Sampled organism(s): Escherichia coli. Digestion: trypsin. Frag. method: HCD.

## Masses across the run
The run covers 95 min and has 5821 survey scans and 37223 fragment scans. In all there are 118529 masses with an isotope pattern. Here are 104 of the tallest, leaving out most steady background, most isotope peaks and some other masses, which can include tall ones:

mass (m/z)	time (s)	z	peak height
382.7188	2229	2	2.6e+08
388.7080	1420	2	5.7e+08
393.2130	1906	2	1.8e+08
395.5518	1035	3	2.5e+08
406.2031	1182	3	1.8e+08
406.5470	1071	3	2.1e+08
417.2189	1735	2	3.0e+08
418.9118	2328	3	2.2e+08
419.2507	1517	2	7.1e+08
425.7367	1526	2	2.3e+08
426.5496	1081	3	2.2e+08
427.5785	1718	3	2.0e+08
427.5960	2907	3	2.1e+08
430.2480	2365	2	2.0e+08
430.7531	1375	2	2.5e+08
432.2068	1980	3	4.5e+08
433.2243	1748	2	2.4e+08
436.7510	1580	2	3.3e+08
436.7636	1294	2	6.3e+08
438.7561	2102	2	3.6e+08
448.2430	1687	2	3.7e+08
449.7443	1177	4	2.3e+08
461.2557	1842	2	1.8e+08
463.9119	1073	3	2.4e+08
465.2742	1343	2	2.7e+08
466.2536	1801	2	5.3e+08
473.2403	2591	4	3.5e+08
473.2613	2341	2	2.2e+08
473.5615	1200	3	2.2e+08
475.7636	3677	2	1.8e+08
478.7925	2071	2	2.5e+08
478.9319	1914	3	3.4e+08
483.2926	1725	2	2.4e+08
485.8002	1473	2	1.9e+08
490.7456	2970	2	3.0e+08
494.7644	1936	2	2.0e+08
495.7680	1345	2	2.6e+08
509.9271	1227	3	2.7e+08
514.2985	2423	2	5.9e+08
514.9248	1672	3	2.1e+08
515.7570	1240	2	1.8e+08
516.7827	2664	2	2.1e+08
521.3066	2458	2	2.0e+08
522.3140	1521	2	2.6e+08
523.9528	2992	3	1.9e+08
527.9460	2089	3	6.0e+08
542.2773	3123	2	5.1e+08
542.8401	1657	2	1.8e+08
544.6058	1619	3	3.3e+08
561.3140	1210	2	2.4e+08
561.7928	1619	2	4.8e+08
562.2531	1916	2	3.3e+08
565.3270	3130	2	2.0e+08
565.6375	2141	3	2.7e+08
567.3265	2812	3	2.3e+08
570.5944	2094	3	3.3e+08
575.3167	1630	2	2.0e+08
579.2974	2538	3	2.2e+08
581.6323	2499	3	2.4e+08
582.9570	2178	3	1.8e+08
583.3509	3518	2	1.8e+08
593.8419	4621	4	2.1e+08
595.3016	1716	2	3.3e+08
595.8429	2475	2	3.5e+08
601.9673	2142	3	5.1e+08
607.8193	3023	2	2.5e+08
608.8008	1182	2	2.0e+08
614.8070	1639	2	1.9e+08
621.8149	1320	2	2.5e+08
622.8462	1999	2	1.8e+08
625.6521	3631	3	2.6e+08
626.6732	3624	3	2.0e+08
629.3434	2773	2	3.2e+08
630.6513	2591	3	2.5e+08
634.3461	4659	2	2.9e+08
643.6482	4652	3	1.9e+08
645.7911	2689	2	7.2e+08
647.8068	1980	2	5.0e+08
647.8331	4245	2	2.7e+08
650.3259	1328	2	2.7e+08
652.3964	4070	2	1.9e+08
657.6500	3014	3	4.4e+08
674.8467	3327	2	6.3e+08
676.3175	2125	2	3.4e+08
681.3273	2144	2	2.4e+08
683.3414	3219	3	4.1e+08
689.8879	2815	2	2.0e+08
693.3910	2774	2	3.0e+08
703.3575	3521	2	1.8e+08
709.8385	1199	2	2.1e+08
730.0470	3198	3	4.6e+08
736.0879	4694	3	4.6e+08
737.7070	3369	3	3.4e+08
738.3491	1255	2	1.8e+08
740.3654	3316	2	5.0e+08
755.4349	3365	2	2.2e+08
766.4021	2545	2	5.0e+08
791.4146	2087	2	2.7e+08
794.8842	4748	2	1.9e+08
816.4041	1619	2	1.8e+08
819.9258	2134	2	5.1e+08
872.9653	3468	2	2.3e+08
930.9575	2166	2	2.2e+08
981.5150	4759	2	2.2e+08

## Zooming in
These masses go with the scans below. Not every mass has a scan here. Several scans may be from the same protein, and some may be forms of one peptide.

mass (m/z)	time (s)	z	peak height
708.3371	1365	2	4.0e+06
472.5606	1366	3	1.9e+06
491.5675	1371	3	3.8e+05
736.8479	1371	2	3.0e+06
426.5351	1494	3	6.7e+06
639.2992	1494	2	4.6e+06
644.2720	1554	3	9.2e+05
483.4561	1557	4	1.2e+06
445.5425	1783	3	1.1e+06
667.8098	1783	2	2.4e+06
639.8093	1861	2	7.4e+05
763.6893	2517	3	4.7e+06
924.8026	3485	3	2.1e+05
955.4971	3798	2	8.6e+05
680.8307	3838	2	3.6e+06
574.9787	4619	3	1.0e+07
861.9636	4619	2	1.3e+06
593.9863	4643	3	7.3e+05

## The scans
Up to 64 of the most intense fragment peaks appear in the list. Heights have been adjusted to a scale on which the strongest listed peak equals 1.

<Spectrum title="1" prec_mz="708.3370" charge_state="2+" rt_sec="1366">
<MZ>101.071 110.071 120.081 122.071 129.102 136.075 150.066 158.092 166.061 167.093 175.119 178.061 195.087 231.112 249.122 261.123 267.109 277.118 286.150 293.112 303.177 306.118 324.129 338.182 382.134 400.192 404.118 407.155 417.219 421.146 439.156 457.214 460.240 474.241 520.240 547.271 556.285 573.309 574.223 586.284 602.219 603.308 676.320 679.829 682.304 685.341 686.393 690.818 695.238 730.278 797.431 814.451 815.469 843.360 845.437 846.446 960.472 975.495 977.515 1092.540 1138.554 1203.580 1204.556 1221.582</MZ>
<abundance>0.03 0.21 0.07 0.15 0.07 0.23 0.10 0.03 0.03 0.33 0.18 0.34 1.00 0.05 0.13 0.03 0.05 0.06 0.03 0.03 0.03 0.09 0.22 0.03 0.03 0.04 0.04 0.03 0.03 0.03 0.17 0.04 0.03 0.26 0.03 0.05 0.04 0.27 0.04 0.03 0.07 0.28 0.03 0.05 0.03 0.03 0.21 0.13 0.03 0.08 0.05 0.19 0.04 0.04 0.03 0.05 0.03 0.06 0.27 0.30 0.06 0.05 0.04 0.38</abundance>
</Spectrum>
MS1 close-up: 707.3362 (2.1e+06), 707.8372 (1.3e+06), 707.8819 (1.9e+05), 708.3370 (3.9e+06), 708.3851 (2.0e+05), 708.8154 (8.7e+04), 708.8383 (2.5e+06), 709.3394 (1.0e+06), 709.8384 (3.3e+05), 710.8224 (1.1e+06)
Assigned peaks:
175.119  y1
303.177  y2
417.219  y3
474.241  y4
573.309  y5
686.393  y6
814.451  y7
977.515  y8
1092.540  y9
1221.582  y10
679.829  y11²⁺
195.087  b2
324.129  b3
439.156  b4
602.219  b5
730.278  b6
843.360  b7
158.092  y1-NH3
286.150  y2-NH3
400.192  y3-NH3
457.214  y4-NH3
556.285  y5-NH3
797.431  y7-NH3
1203.580  y10-H2O
1204.556  y10-NH3
306.118  b3-H2O
421.146  b4-H2O
167.093  a2
574.223  a5
267.109  internal HE
382.134  internal HED
407.155  internal DYQ
520.240  internal DYQI
101.071  imm. Q
110.071  imm. H
136.075  imm. Y
Matches:
* GHEDYQIVGNQR 99%

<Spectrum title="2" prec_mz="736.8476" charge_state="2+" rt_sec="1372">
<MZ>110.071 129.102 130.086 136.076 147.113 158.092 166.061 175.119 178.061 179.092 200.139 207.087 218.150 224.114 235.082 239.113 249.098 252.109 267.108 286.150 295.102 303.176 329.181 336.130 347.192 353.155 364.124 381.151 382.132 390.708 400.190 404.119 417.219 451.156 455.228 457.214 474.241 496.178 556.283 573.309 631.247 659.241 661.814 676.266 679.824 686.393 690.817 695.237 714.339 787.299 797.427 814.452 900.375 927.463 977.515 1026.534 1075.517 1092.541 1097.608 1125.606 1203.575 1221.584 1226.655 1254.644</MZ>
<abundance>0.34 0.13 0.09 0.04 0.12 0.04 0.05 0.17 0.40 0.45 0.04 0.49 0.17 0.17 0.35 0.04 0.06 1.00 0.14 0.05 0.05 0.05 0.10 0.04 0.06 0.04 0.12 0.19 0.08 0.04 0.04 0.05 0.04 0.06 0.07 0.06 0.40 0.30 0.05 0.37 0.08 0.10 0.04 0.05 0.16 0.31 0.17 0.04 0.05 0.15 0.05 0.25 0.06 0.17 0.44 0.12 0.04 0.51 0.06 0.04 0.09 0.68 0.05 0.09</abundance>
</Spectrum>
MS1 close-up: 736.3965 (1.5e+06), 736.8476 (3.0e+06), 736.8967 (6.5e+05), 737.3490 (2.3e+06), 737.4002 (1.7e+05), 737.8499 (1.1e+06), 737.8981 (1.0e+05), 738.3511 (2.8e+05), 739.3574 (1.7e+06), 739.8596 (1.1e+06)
Relative to scan 1, the neutral mass is about 57.02 Da heavier. Recurring here: that scan's y4, y5, y6, y7, y8, y9, y10 and y11²⁺. Shifted by that mass: that scan's b2 to 252.109, b3 to 381.151, b4 to 496.178, b5 to 659.241, b6 to 787.299.
Assigned peaks:
175.119  y1
303.176  y2
417.219  y3
474.241  y4
573.309  y5
686.393  y6
814.452  y7
977.515  y8
1092.541  y9
1221.584  y10
679.824  y11²⁺
252.109  b2
381.151  b3
496.178  b4
659.241  b5
787.299  b6
900.375  b7
158.092  y1-NH3
286.150  y2-NH3
400.190  y3-NH3
457.214  y4-NH3
556.283  y5-NH3
797.427  y7-NH3
1075.517  y9-NH3
1203.575  y10-H2O
224.114  a2
353.155  a3
631.247  a5
239.113  internal HE-CO
249.098  internal HE-H2O
267.108  internal HE
364.124  internal HED-H2O
382.132  internal HED
110.071  imm. H
136.076  imm. Y
Matches:
* [Carbamidomethyl]-GHEDYQIVGNQR 85%
* something else 15%

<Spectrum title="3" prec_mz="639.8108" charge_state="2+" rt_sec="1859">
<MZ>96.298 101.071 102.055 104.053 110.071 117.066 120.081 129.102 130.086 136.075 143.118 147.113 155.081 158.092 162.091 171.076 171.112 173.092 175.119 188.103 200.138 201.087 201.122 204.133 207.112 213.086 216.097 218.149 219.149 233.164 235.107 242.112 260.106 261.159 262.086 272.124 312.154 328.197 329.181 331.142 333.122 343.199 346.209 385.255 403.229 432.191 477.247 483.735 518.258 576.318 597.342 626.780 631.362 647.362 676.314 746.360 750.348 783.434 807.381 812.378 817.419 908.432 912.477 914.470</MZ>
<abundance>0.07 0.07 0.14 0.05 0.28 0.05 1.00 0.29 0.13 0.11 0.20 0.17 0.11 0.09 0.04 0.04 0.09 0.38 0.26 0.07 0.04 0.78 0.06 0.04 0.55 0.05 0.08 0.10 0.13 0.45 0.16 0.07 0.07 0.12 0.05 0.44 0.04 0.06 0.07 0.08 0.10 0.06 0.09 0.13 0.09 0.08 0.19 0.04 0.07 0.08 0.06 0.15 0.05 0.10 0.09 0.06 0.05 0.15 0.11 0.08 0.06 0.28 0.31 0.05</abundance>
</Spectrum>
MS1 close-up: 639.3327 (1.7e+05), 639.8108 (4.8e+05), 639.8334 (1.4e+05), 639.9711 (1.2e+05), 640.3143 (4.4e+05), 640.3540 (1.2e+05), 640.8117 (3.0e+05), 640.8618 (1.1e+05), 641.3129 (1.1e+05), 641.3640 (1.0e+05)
Assigned peaks:
147.113  y1
218.149  y2
346.209  y3
477.247  y4
576.318  y5
807.381  y7
908.432  y8
201.087  b2
272.124  b3
129.102  y1-H2O
130.086  y1-NH3
200.138  y2-H2O
201.122  y2-NH3
328.197  y3-H2O
329.181  y3-NH3
173.092  a2
331.142  internal C[Carbamidomethyl]AV
333.122  internal TC[Carbamidomethyl]A
432.191  internal AVTC[Carbamidomethyl]
101.071  imm. Q
102.055  imm. E
104.053  imm. M
Matches:
* AEAVTC[Carbamidomethyl]AVMQAK 99%

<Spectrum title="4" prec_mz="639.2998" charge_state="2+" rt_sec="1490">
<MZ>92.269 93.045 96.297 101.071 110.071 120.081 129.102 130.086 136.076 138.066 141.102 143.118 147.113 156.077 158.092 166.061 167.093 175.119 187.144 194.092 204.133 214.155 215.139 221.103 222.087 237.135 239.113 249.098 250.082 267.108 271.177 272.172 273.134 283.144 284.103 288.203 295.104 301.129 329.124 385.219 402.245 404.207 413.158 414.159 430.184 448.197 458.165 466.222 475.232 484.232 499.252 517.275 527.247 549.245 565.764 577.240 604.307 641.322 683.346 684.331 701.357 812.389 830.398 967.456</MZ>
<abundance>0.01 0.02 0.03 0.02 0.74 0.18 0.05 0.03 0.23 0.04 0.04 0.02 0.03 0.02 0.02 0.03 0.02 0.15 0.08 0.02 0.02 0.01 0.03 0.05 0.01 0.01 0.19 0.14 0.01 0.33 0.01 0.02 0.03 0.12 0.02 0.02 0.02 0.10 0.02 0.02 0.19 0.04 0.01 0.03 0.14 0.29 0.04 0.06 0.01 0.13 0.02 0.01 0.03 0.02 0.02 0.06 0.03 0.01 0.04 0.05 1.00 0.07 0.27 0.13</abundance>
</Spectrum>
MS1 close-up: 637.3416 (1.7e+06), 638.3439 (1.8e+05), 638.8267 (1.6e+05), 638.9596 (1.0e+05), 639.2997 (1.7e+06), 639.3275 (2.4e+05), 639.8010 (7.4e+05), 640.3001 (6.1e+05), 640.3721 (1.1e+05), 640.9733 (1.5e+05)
Assigned peaks:
175.119  y1
288.203  y2
402.245  y3
517.275  y4
604.307  y5
701.357  y6
830.398  y7
967.456  y8
484.232  y8²⁺
565.764  y9²⁺
448.197  b3
577.240  b4
158.092  y1-NH3
271.177  y2-NH3
385.219  y3-NH3
683.346  y6-H2O
684.331  y6-NH3
812.389  y7-H2O
475.232  y8-H2O²⁺
430.184  b3-H2O
283.144  a2
549.245  a4
239.113  internal HE-CO
249.098  internal HE-H2O
267.108  internal HE
273.134  internal YH-CO
301.129  internal YH
414.159  internal PSDN
527.247  internal PSDNL
110.071  imm. H
120.081  imm. F
136.076  imm. Y
Matches:
* FYHEPSDNLR 99%

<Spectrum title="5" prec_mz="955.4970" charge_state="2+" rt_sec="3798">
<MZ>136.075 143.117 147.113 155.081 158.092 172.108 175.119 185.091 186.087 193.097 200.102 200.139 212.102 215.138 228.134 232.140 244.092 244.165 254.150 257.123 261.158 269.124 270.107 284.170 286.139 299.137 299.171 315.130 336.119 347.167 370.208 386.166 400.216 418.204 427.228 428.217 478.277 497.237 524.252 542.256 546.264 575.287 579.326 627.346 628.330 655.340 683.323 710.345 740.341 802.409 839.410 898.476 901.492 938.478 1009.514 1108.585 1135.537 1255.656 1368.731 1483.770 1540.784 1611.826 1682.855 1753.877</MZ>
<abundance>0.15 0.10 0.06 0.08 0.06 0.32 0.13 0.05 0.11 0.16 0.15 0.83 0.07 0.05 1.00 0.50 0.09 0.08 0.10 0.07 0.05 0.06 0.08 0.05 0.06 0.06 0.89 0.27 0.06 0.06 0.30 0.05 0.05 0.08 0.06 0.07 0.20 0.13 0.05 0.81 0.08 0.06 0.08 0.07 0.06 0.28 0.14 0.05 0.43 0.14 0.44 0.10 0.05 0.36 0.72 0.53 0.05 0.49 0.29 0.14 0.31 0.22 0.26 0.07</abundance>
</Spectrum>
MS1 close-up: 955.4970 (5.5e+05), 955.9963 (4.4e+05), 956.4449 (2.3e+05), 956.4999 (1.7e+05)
Assigned peaks:
175.119  y1
232.140  y2
347.167  y3
418.204  y4
546.264  y5
683.323  y6
740.341  y7
839.410  y8
938.478  y9
1009.514  y10
1108.585  y11
1255.656  y12
628.330  y12²⁺
1368.731  y13
1483.770  y14
1540.784  y15
1611.826  y16
1682.855  y17
228.134  b2
299.171  b3
370.208  b4
427.228  b5
542.256  b6
655.340  b7
802.409  b8
158.092  y1-NH3
200.139  a2
627.346  a7
172.108  internal QA-CO
200.102  internal QA
244.092  internal AGD
261.158  internal LF
286.139  internal GDL
315.130  internal QAD
Matches:
* [Carbamidomethyl]-VAAAGDLFVAVVGHQADGR 75%
* something else 25%

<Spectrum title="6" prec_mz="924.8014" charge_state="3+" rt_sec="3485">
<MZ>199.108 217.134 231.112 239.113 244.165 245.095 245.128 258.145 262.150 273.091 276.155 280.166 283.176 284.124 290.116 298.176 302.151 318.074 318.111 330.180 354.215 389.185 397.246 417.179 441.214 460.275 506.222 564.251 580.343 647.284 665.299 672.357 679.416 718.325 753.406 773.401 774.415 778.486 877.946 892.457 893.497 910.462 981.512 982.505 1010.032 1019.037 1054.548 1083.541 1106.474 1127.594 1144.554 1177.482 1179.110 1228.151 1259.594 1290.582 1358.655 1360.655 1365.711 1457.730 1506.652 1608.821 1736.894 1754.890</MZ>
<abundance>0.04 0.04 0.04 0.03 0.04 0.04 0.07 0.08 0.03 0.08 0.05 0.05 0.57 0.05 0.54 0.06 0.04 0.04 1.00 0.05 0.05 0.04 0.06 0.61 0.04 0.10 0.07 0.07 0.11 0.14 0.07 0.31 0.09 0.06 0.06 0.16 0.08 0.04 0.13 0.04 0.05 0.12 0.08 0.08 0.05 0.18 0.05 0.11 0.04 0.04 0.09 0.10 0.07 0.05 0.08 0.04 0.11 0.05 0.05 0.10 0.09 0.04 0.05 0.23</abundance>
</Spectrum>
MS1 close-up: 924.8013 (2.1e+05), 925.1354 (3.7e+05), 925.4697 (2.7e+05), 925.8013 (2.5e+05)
Assigned peaks:
276.155  y2
460.275  y4
672.357  y6
773.401  y7
910.462  y8
981.512  y9
1144.554  y10
1259.594  y11
1358.655  y12
1457.730  y13
1754.890  y16
877.946  y16²⁺
1019.037  y19²⁺
1054.548  y20²⁺
1228.151  y23²⁺
318.111  b2
417.179  b3
564.251  b4
665.299  b5
258.145  y2-H2O
892.457  y8-H2O
1736.894  y16-H2O
1010.032  y19-H2O²⁺
647.284  b5-H2O
718.325  b6-H2O
290.116  a2
389.185  a3
199.108  internal PT
239.113  internal HT
280.166  internal PTV-H2O
283.176  internal PGK
284.124  internal PDA
298.176  internal PTV
354.215  internal APGK
397.246  internal PTVV
580.343  internal PGKPTV
Matches:
* [Carbamidomethyl]-MEVFTAPGKPTVVVDYAHTPDALEK 75%
* something else 25%

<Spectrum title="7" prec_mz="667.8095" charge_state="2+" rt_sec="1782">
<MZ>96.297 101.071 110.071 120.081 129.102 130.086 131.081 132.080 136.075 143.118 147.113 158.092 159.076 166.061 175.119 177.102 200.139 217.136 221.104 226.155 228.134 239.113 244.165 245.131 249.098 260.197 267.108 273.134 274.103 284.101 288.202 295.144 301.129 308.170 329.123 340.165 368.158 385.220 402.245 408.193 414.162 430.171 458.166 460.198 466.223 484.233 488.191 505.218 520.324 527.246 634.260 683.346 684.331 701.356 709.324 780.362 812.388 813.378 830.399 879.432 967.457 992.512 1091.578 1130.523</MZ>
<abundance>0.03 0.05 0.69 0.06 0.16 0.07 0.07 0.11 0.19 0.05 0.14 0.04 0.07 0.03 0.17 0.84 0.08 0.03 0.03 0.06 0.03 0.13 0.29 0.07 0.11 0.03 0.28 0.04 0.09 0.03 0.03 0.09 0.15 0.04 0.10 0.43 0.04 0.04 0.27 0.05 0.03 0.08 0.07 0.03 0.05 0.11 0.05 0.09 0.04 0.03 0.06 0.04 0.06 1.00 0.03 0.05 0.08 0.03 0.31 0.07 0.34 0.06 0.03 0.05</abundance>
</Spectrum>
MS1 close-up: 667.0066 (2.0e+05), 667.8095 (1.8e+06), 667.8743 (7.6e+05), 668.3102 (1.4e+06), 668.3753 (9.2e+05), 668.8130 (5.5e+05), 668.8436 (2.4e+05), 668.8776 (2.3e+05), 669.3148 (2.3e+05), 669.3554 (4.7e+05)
Compared with scan 4, the neutral mass is about 57.02 Da heavier. The peaks in common include that scan's y1, y2, y3, y6, y7, y8 and y8²⁺. Moved by the same mass: that scan's b3 to 505.218, b4 to 634.260.
Assigned peaks:
175.119  y1
288.202  y2
402.245  y3
701.356  y6
830.399  y7
967.457  y8
484.233  y8²⁺
1130.523  y9
368.158  b2
505.218  b3
634.260  b4
158.092  y1-NH3
385.220  y3-NH3
683.346  y6-H2O
684.331  y6-NH3
812.388  y7-H2O
813.378  y7-NH3
177.102  a1
340.165  a2
200.139  internal NL-CO
228.134  internal NL
239.113  internal HE-CO
249.098  internal HE-H2O
267.108  internal HE
273.134  internal YH-CO
301.129  internal YH
414.162  internal PSDN
430.171  internal YHE
527.246  internal PSDNL
110.071  imm. H
120.081  imm. F
136.075  imm. Y
Matches:
* [Carbamidomethyl]-FYHEPSDNLR 85%
* something else 15%

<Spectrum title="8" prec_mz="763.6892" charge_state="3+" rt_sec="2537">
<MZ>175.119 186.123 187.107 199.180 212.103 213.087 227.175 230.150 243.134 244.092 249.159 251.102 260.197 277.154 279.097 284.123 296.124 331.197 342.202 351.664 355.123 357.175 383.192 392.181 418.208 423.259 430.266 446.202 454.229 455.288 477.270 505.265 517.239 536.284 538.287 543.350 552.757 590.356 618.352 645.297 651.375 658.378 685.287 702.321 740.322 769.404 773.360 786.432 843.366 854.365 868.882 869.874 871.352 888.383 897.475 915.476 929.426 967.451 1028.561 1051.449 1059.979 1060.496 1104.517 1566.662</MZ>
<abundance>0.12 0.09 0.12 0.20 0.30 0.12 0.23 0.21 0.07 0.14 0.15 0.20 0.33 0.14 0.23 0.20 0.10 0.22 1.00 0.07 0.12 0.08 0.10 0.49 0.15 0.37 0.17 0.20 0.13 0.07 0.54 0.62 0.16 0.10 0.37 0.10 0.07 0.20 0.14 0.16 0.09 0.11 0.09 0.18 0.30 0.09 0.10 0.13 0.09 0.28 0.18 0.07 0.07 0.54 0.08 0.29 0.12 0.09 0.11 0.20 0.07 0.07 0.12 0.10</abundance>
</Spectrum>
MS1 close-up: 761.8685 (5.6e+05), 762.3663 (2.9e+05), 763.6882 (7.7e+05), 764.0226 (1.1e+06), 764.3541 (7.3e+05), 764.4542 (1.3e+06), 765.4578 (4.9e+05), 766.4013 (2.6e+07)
Assigned peaks:
175.119  y1
740.322  y6
854.365  y7
967.451  y8
1104.517  y9
552.757  y9²⁺
1566.662  y13
868.882  y15²⁺
1059.979  y19²⁺
383.192  b3
454.229  b4
1051.449  y19-NH3²⁺
Matches:
* [Carbamidomethyl]-LPDAVAVSMEDHINPNC[Carbamidomethyl]HGR 35%
* something else 65%

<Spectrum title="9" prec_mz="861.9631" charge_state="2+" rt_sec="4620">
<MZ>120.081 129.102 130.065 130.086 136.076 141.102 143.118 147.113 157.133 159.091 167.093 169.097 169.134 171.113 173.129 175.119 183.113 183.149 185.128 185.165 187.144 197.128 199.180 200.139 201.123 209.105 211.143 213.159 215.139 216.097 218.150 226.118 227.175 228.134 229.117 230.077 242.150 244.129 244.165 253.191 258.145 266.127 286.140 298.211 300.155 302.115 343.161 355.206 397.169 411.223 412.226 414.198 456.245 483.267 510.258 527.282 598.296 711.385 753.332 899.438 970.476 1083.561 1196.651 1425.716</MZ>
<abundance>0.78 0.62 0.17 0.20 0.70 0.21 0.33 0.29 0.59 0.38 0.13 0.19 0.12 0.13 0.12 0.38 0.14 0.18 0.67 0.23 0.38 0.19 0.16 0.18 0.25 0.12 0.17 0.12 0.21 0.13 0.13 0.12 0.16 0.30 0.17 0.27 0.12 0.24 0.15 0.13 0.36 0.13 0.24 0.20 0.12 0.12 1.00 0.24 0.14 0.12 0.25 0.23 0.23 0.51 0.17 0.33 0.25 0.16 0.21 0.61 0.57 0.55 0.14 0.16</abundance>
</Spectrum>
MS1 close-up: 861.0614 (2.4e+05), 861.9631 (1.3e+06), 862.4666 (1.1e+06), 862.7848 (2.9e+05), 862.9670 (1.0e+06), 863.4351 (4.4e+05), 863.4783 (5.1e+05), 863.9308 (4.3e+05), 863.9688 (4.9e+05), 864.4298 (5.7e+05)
Assigned peaks:
147.113  y1
218.150  y2
355.206  y3
412.226  y4
483.267  y5
598.296  y6
711.385  y7
899.438  y9
970.476  y10
1083.561  y11
1196.651  y12
1425.716  y14
185.128  b2
298.211  b3
527.282  b5
129.102  y1-H2O
130.086  y1-NH3
200.139  y2-H2O
201.123  y2-NH3
510.258  b5-NH3
157.133  a2
242.150  internal LAG
266.127  internal AGH
300.155  internal LDA
343.161  internal IND
456.245  internal IIND
Matches:
* AIINDILAGMLDAGHAK 99%

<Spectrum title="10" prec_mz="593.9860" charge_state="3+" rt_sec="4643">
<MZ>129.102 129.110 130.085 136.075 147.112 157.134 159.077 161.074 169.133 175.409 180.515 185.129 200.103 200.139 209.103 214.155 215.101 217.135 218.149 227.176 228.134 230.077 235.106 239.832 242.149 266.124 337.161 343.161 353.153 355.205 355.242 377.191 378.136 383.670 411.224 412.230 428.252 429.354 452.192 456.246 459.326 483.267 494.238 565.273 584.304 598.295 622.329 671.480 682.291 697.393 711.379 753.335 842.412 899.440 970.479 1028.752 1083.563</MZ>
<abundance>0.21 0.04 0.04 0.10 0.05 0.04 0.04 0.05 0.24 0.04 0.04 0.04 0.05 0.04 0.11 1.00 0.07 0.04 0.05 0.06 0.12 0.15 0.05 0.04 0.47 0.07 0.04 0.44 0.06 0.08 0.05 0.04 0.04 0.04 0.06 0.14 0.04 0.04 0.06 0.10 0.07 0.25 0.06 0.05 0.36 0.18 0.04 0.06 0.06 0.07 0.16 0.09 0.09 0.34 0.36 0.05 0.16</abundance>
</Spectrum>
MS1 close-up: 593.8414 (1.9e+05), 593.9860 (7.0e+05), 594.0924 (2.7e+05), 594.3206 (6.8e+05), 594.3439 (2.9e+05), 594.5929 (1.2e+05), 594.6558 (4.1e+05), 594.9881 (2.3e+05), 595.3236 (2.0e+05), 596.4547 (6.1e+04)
Against scan 9, this peptide measures about 57.02 Da heavier. Recurring here: scan 9's y3, y4, y5, y6, y7, y9, y10 and y11. Shifted by that mass: that scan's b2 to 242.149, b5 to 584.304.
Assigned peaks:
147.112  y1
218.149  y2
355.205  y3
412.230  y4
483.267  y5
598.295  y6
711.379  y7
842.412  y8
899.440  y9
970.479  y10
1083.563  y11
242.149  b2
584.304  b5
697.393  b6
129.102  y1-H2O
130.085  y1-NH3
200.139  y2-H2O
214.155  a2
157.134  internal LA-CO
185.129  internal LA
209.103  internal HA
227.176  internal II
228.134  internal IN
230.077  internal ND
266.124  internal AGH
337.161  internal AGHA
343.161  internal IND
456.246  internal IIND
Matches:
* [Carbamidomethyl]-AIINDILAGMLDAGHAK 75%
* something else 25%

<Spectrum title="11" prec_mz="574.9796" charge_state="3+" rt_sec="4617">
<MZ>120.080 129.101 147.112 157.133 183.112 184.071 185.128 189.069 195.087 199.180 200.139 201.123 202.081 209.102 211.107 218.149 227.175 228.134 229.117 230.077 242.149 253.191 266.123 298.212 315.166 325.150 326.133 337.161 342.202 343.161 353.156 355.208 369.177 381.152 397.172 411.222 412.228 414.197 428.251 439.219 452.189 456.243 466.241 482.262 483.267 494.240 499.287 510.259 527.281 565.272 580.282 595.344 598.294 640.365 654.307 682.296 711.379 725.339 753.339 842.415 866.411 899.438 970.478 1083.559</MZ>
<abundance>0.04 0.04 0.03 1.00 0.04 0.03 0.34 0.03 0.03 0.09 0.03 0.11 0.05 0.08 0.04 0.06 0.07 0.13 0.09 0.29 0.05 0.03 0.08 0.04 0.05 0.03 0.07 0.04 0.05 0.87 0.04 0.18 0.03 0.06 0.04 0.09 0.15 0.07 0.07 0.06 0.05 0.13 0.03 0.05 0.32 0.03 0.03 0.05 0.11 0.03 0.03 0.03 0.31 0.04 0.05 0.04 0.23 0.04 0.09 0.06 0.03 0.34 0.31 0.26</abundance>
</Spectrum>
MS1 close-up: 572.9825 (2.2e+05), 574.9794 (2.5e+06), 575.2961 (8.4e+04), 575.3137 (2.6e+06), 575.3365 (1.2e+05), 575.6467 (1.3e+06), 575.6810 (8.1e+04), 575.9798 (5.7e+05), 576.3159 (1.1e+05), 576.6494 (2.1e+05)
The same neutral mass as scan 9, in a different charge state and at about the same time. The peaks in common include that scan's y3, y4, y5, y6, y7, y9, y10 and y11.
Assigned peaks:
147.112  y1
218.149  y2
355.208  y3
412.228  y4
483.267  y5
598.294  y6
711.379  y7
842.415  y8
899.438  y9
970.478  y10
1083.559  y11
185.128  b2
298.212  b3
527.281  b5
640.365  b6
129.101  y1-H2O
200.139  y2-H2O
201.123  y2-NH3
466.241  y5-NH3
580.282  y6-H2O
510.259  b5-NH3
157.133  a2
499.287  a5
189.069  internal GM
195.087  internal GH
199.180  internal II-CO
202.081  internal ND-CO
209.102  internal HA
227.175  internal II
228.134  internal IN
229.117  internal DI
230.077  internal ND
242.149  internal LAG
266.123  internal AGH
337.161  internal AGHA
342.202  internal DIL
343.161  internal IND
381.152  internal DAGH
456.243  internal IIND
Matches:
* AIINDILAGMLDAGHAK 99%

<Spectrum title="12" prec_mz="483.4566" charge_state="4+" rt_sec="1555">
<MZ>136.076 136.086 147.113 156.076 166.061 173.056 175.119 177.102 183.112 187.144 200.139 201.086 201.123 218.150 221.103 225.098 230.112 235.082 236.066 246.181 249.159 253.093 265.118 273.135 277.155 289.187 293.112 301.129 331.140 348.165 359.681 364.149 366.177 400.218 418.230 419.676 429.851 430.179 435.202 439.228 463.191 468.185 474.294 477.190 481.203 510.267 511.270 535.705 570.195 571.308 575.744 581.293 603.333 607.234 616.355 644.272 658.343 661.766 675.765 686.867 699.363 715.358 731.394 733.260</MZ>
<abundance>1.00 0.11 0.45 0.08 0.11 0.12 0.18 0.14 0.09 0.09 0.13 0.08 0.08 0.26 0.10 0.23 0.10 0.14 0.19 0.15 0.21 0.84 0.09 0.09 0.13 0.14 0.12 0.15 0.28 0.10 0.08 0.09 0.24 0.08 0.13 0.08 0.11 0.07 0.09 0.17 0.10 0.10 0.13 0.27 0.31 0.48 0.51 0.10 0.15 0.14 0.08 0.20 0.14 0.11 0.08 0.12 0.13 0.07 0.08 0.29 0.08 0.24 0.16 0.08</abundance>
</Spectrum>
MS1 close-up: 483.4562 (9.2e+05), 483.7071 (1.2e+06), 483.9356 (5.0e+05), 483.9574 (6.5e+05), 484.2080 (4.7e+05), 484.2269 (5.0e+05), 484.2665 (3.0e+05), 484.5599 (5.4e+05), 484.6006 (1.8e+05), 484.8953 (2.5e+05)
Assigned peaks:
147.113  y1
218.150  y2
289.187  y3
418.230  y4
581.293  y5
359.681  y6²⁺
575.744  y10²⁺
429.851  y11³⁺
253.093  b2
366.177  b3
481.203  b4
644.272  b5
419.676  b7²⁺
477.190  b8²⁺
607.234  b10²⁺
675.765  b11²⁺
200.139  y2-H2O
201.123  y2-NH3
400.218  y4-H2O
235.082  b2-H2O
348.165  b3-H2O
463.191  b4-H2O
468.185  b8-H2O²⁺
225.098  a2
173.056  internal GD
201.086  internal EA
265.118  internal YE-CO
273.135  internal YH-CO
293.112  internal YE
301.129  internal YH
364.149  internal YEA
136.076  imm. Y
Matches:
* DHLDYHGDMEHYEAAK 99%

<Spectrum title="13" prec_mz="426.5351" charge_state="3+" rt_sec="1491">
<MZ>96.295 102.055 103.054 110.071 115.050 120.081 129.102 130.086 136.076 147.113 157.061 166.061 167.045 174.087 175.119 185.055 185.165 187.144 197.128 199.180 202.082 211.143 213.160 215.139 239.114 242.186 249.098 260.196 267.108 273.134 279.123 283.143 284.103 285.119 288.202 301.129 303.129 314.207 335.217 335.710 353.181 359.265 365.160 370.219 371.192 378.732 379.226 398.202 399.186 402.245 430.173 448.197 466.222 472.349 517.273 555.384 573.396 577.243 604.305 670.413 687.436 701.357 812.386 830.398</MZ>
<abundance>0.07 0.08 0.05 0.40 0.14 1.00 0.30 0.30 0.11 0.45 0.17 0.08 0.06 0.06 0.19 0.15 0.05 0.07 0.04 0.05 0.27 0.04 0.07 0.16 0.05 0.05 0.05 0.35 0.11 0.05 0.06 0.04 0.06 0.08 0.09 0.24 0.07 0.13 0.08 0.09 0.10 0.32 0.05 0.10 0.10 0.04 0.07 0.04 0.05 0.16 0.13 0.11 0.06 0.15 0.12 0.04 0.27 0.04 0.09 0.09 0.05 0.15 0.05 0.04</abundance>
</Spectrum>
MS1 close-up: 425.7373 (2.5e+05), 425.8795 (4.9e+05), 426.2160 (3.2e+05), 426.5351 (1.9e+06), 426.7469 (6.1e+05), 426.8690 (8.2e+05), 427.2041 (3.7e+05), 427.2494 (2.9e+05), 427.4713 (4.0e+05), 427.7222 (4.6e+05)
The same neutral mass as scan 4, in a different charge state and at about the same time. Recurring here: scan 4's b4, y1, y2, y3, y4, y5, y6 and y7.
Assigned peaks:
175.119  y1
288.202  y2
402.245  y3
517.273  y4
604.305  y5
701.357  y6
830.398  y7
448.197  b3
577.243  b4
812.386  y7-H2O
283.143  a2
430.173  internal YHE
102.055  imm. E
110.071  imm. H
120.081  imm. F
136.076  imm. Y
Matches:
* FYHEPSDNLR 99%

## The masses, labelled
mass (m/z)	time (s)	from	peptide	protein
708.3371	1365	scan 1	GHEDYQIVGNQR	murE
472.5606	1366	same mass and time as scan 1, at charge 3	GHEDYQIVGNQR	murE
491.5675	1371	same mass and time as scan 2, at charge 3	[Carbamidomethyl]-GHEDYQIVGNQR	murE
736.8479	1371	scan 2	[Carbamidomethyl]-GHEDYQIVGNQR	murE
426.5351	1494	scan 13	FYHEPSDNLR	murE
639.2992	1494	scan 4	FYHEPSDNLR	murE
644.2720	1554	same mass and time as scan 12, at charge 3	DHLDYHGDMEHYEAAK	murE
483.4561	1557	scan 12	DHLDYHGDMEHYEAAK	murE
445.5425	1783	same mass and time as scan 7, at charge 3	[Carbamidomethyl]-FYHEPSDNLR	murE
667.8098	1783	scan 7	[Carbamidomethyl]-FYHEPSDNLR	murE
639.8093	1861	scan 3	AEAVTC[Carbamidomethyl]AVMQAK	murE
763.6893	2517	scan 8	[Carbamidomethyl]-LPDAVAVSMEDHINPNC[Carbamidomethyl]HGR (only a guess)	murE, if the peptide is right
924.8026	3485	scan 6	[Carbamidomethyl]-MEVFTAPGKPTVVVDYAHTPDALEK (uncertain)	murE, if the peptide is right
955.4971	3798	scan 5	[Carbamidomethyl]-VAAAGDLFVAVVGHQADGR (uncertain)	murE, if the peptide is right
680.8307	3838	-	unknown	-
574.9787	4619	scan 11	AIINDILAGMLDAGHAK	murE
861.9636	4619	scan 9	AIINDILAGMLDAGHAK	murE
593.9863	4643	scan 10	[Carbamidomethyl]-AIINDILAGMLDAGHAK (uncertain)	murE, if the peptide is right

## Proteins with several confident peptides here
- Scans 1, 2, 3, 4, 7, 9, 11, 12 and 13: 5 peptides of UDP-N-acetylmuramoyl-L-alanyl-D-glutamate--2,6-diaminopimelate ligase (murE, P22188). These scans cover residues 101-110, 210-225, 423-439, 445-456 and 467-478 of its 495 residues. Scans 5, 6, 8 and 10 may belong here too.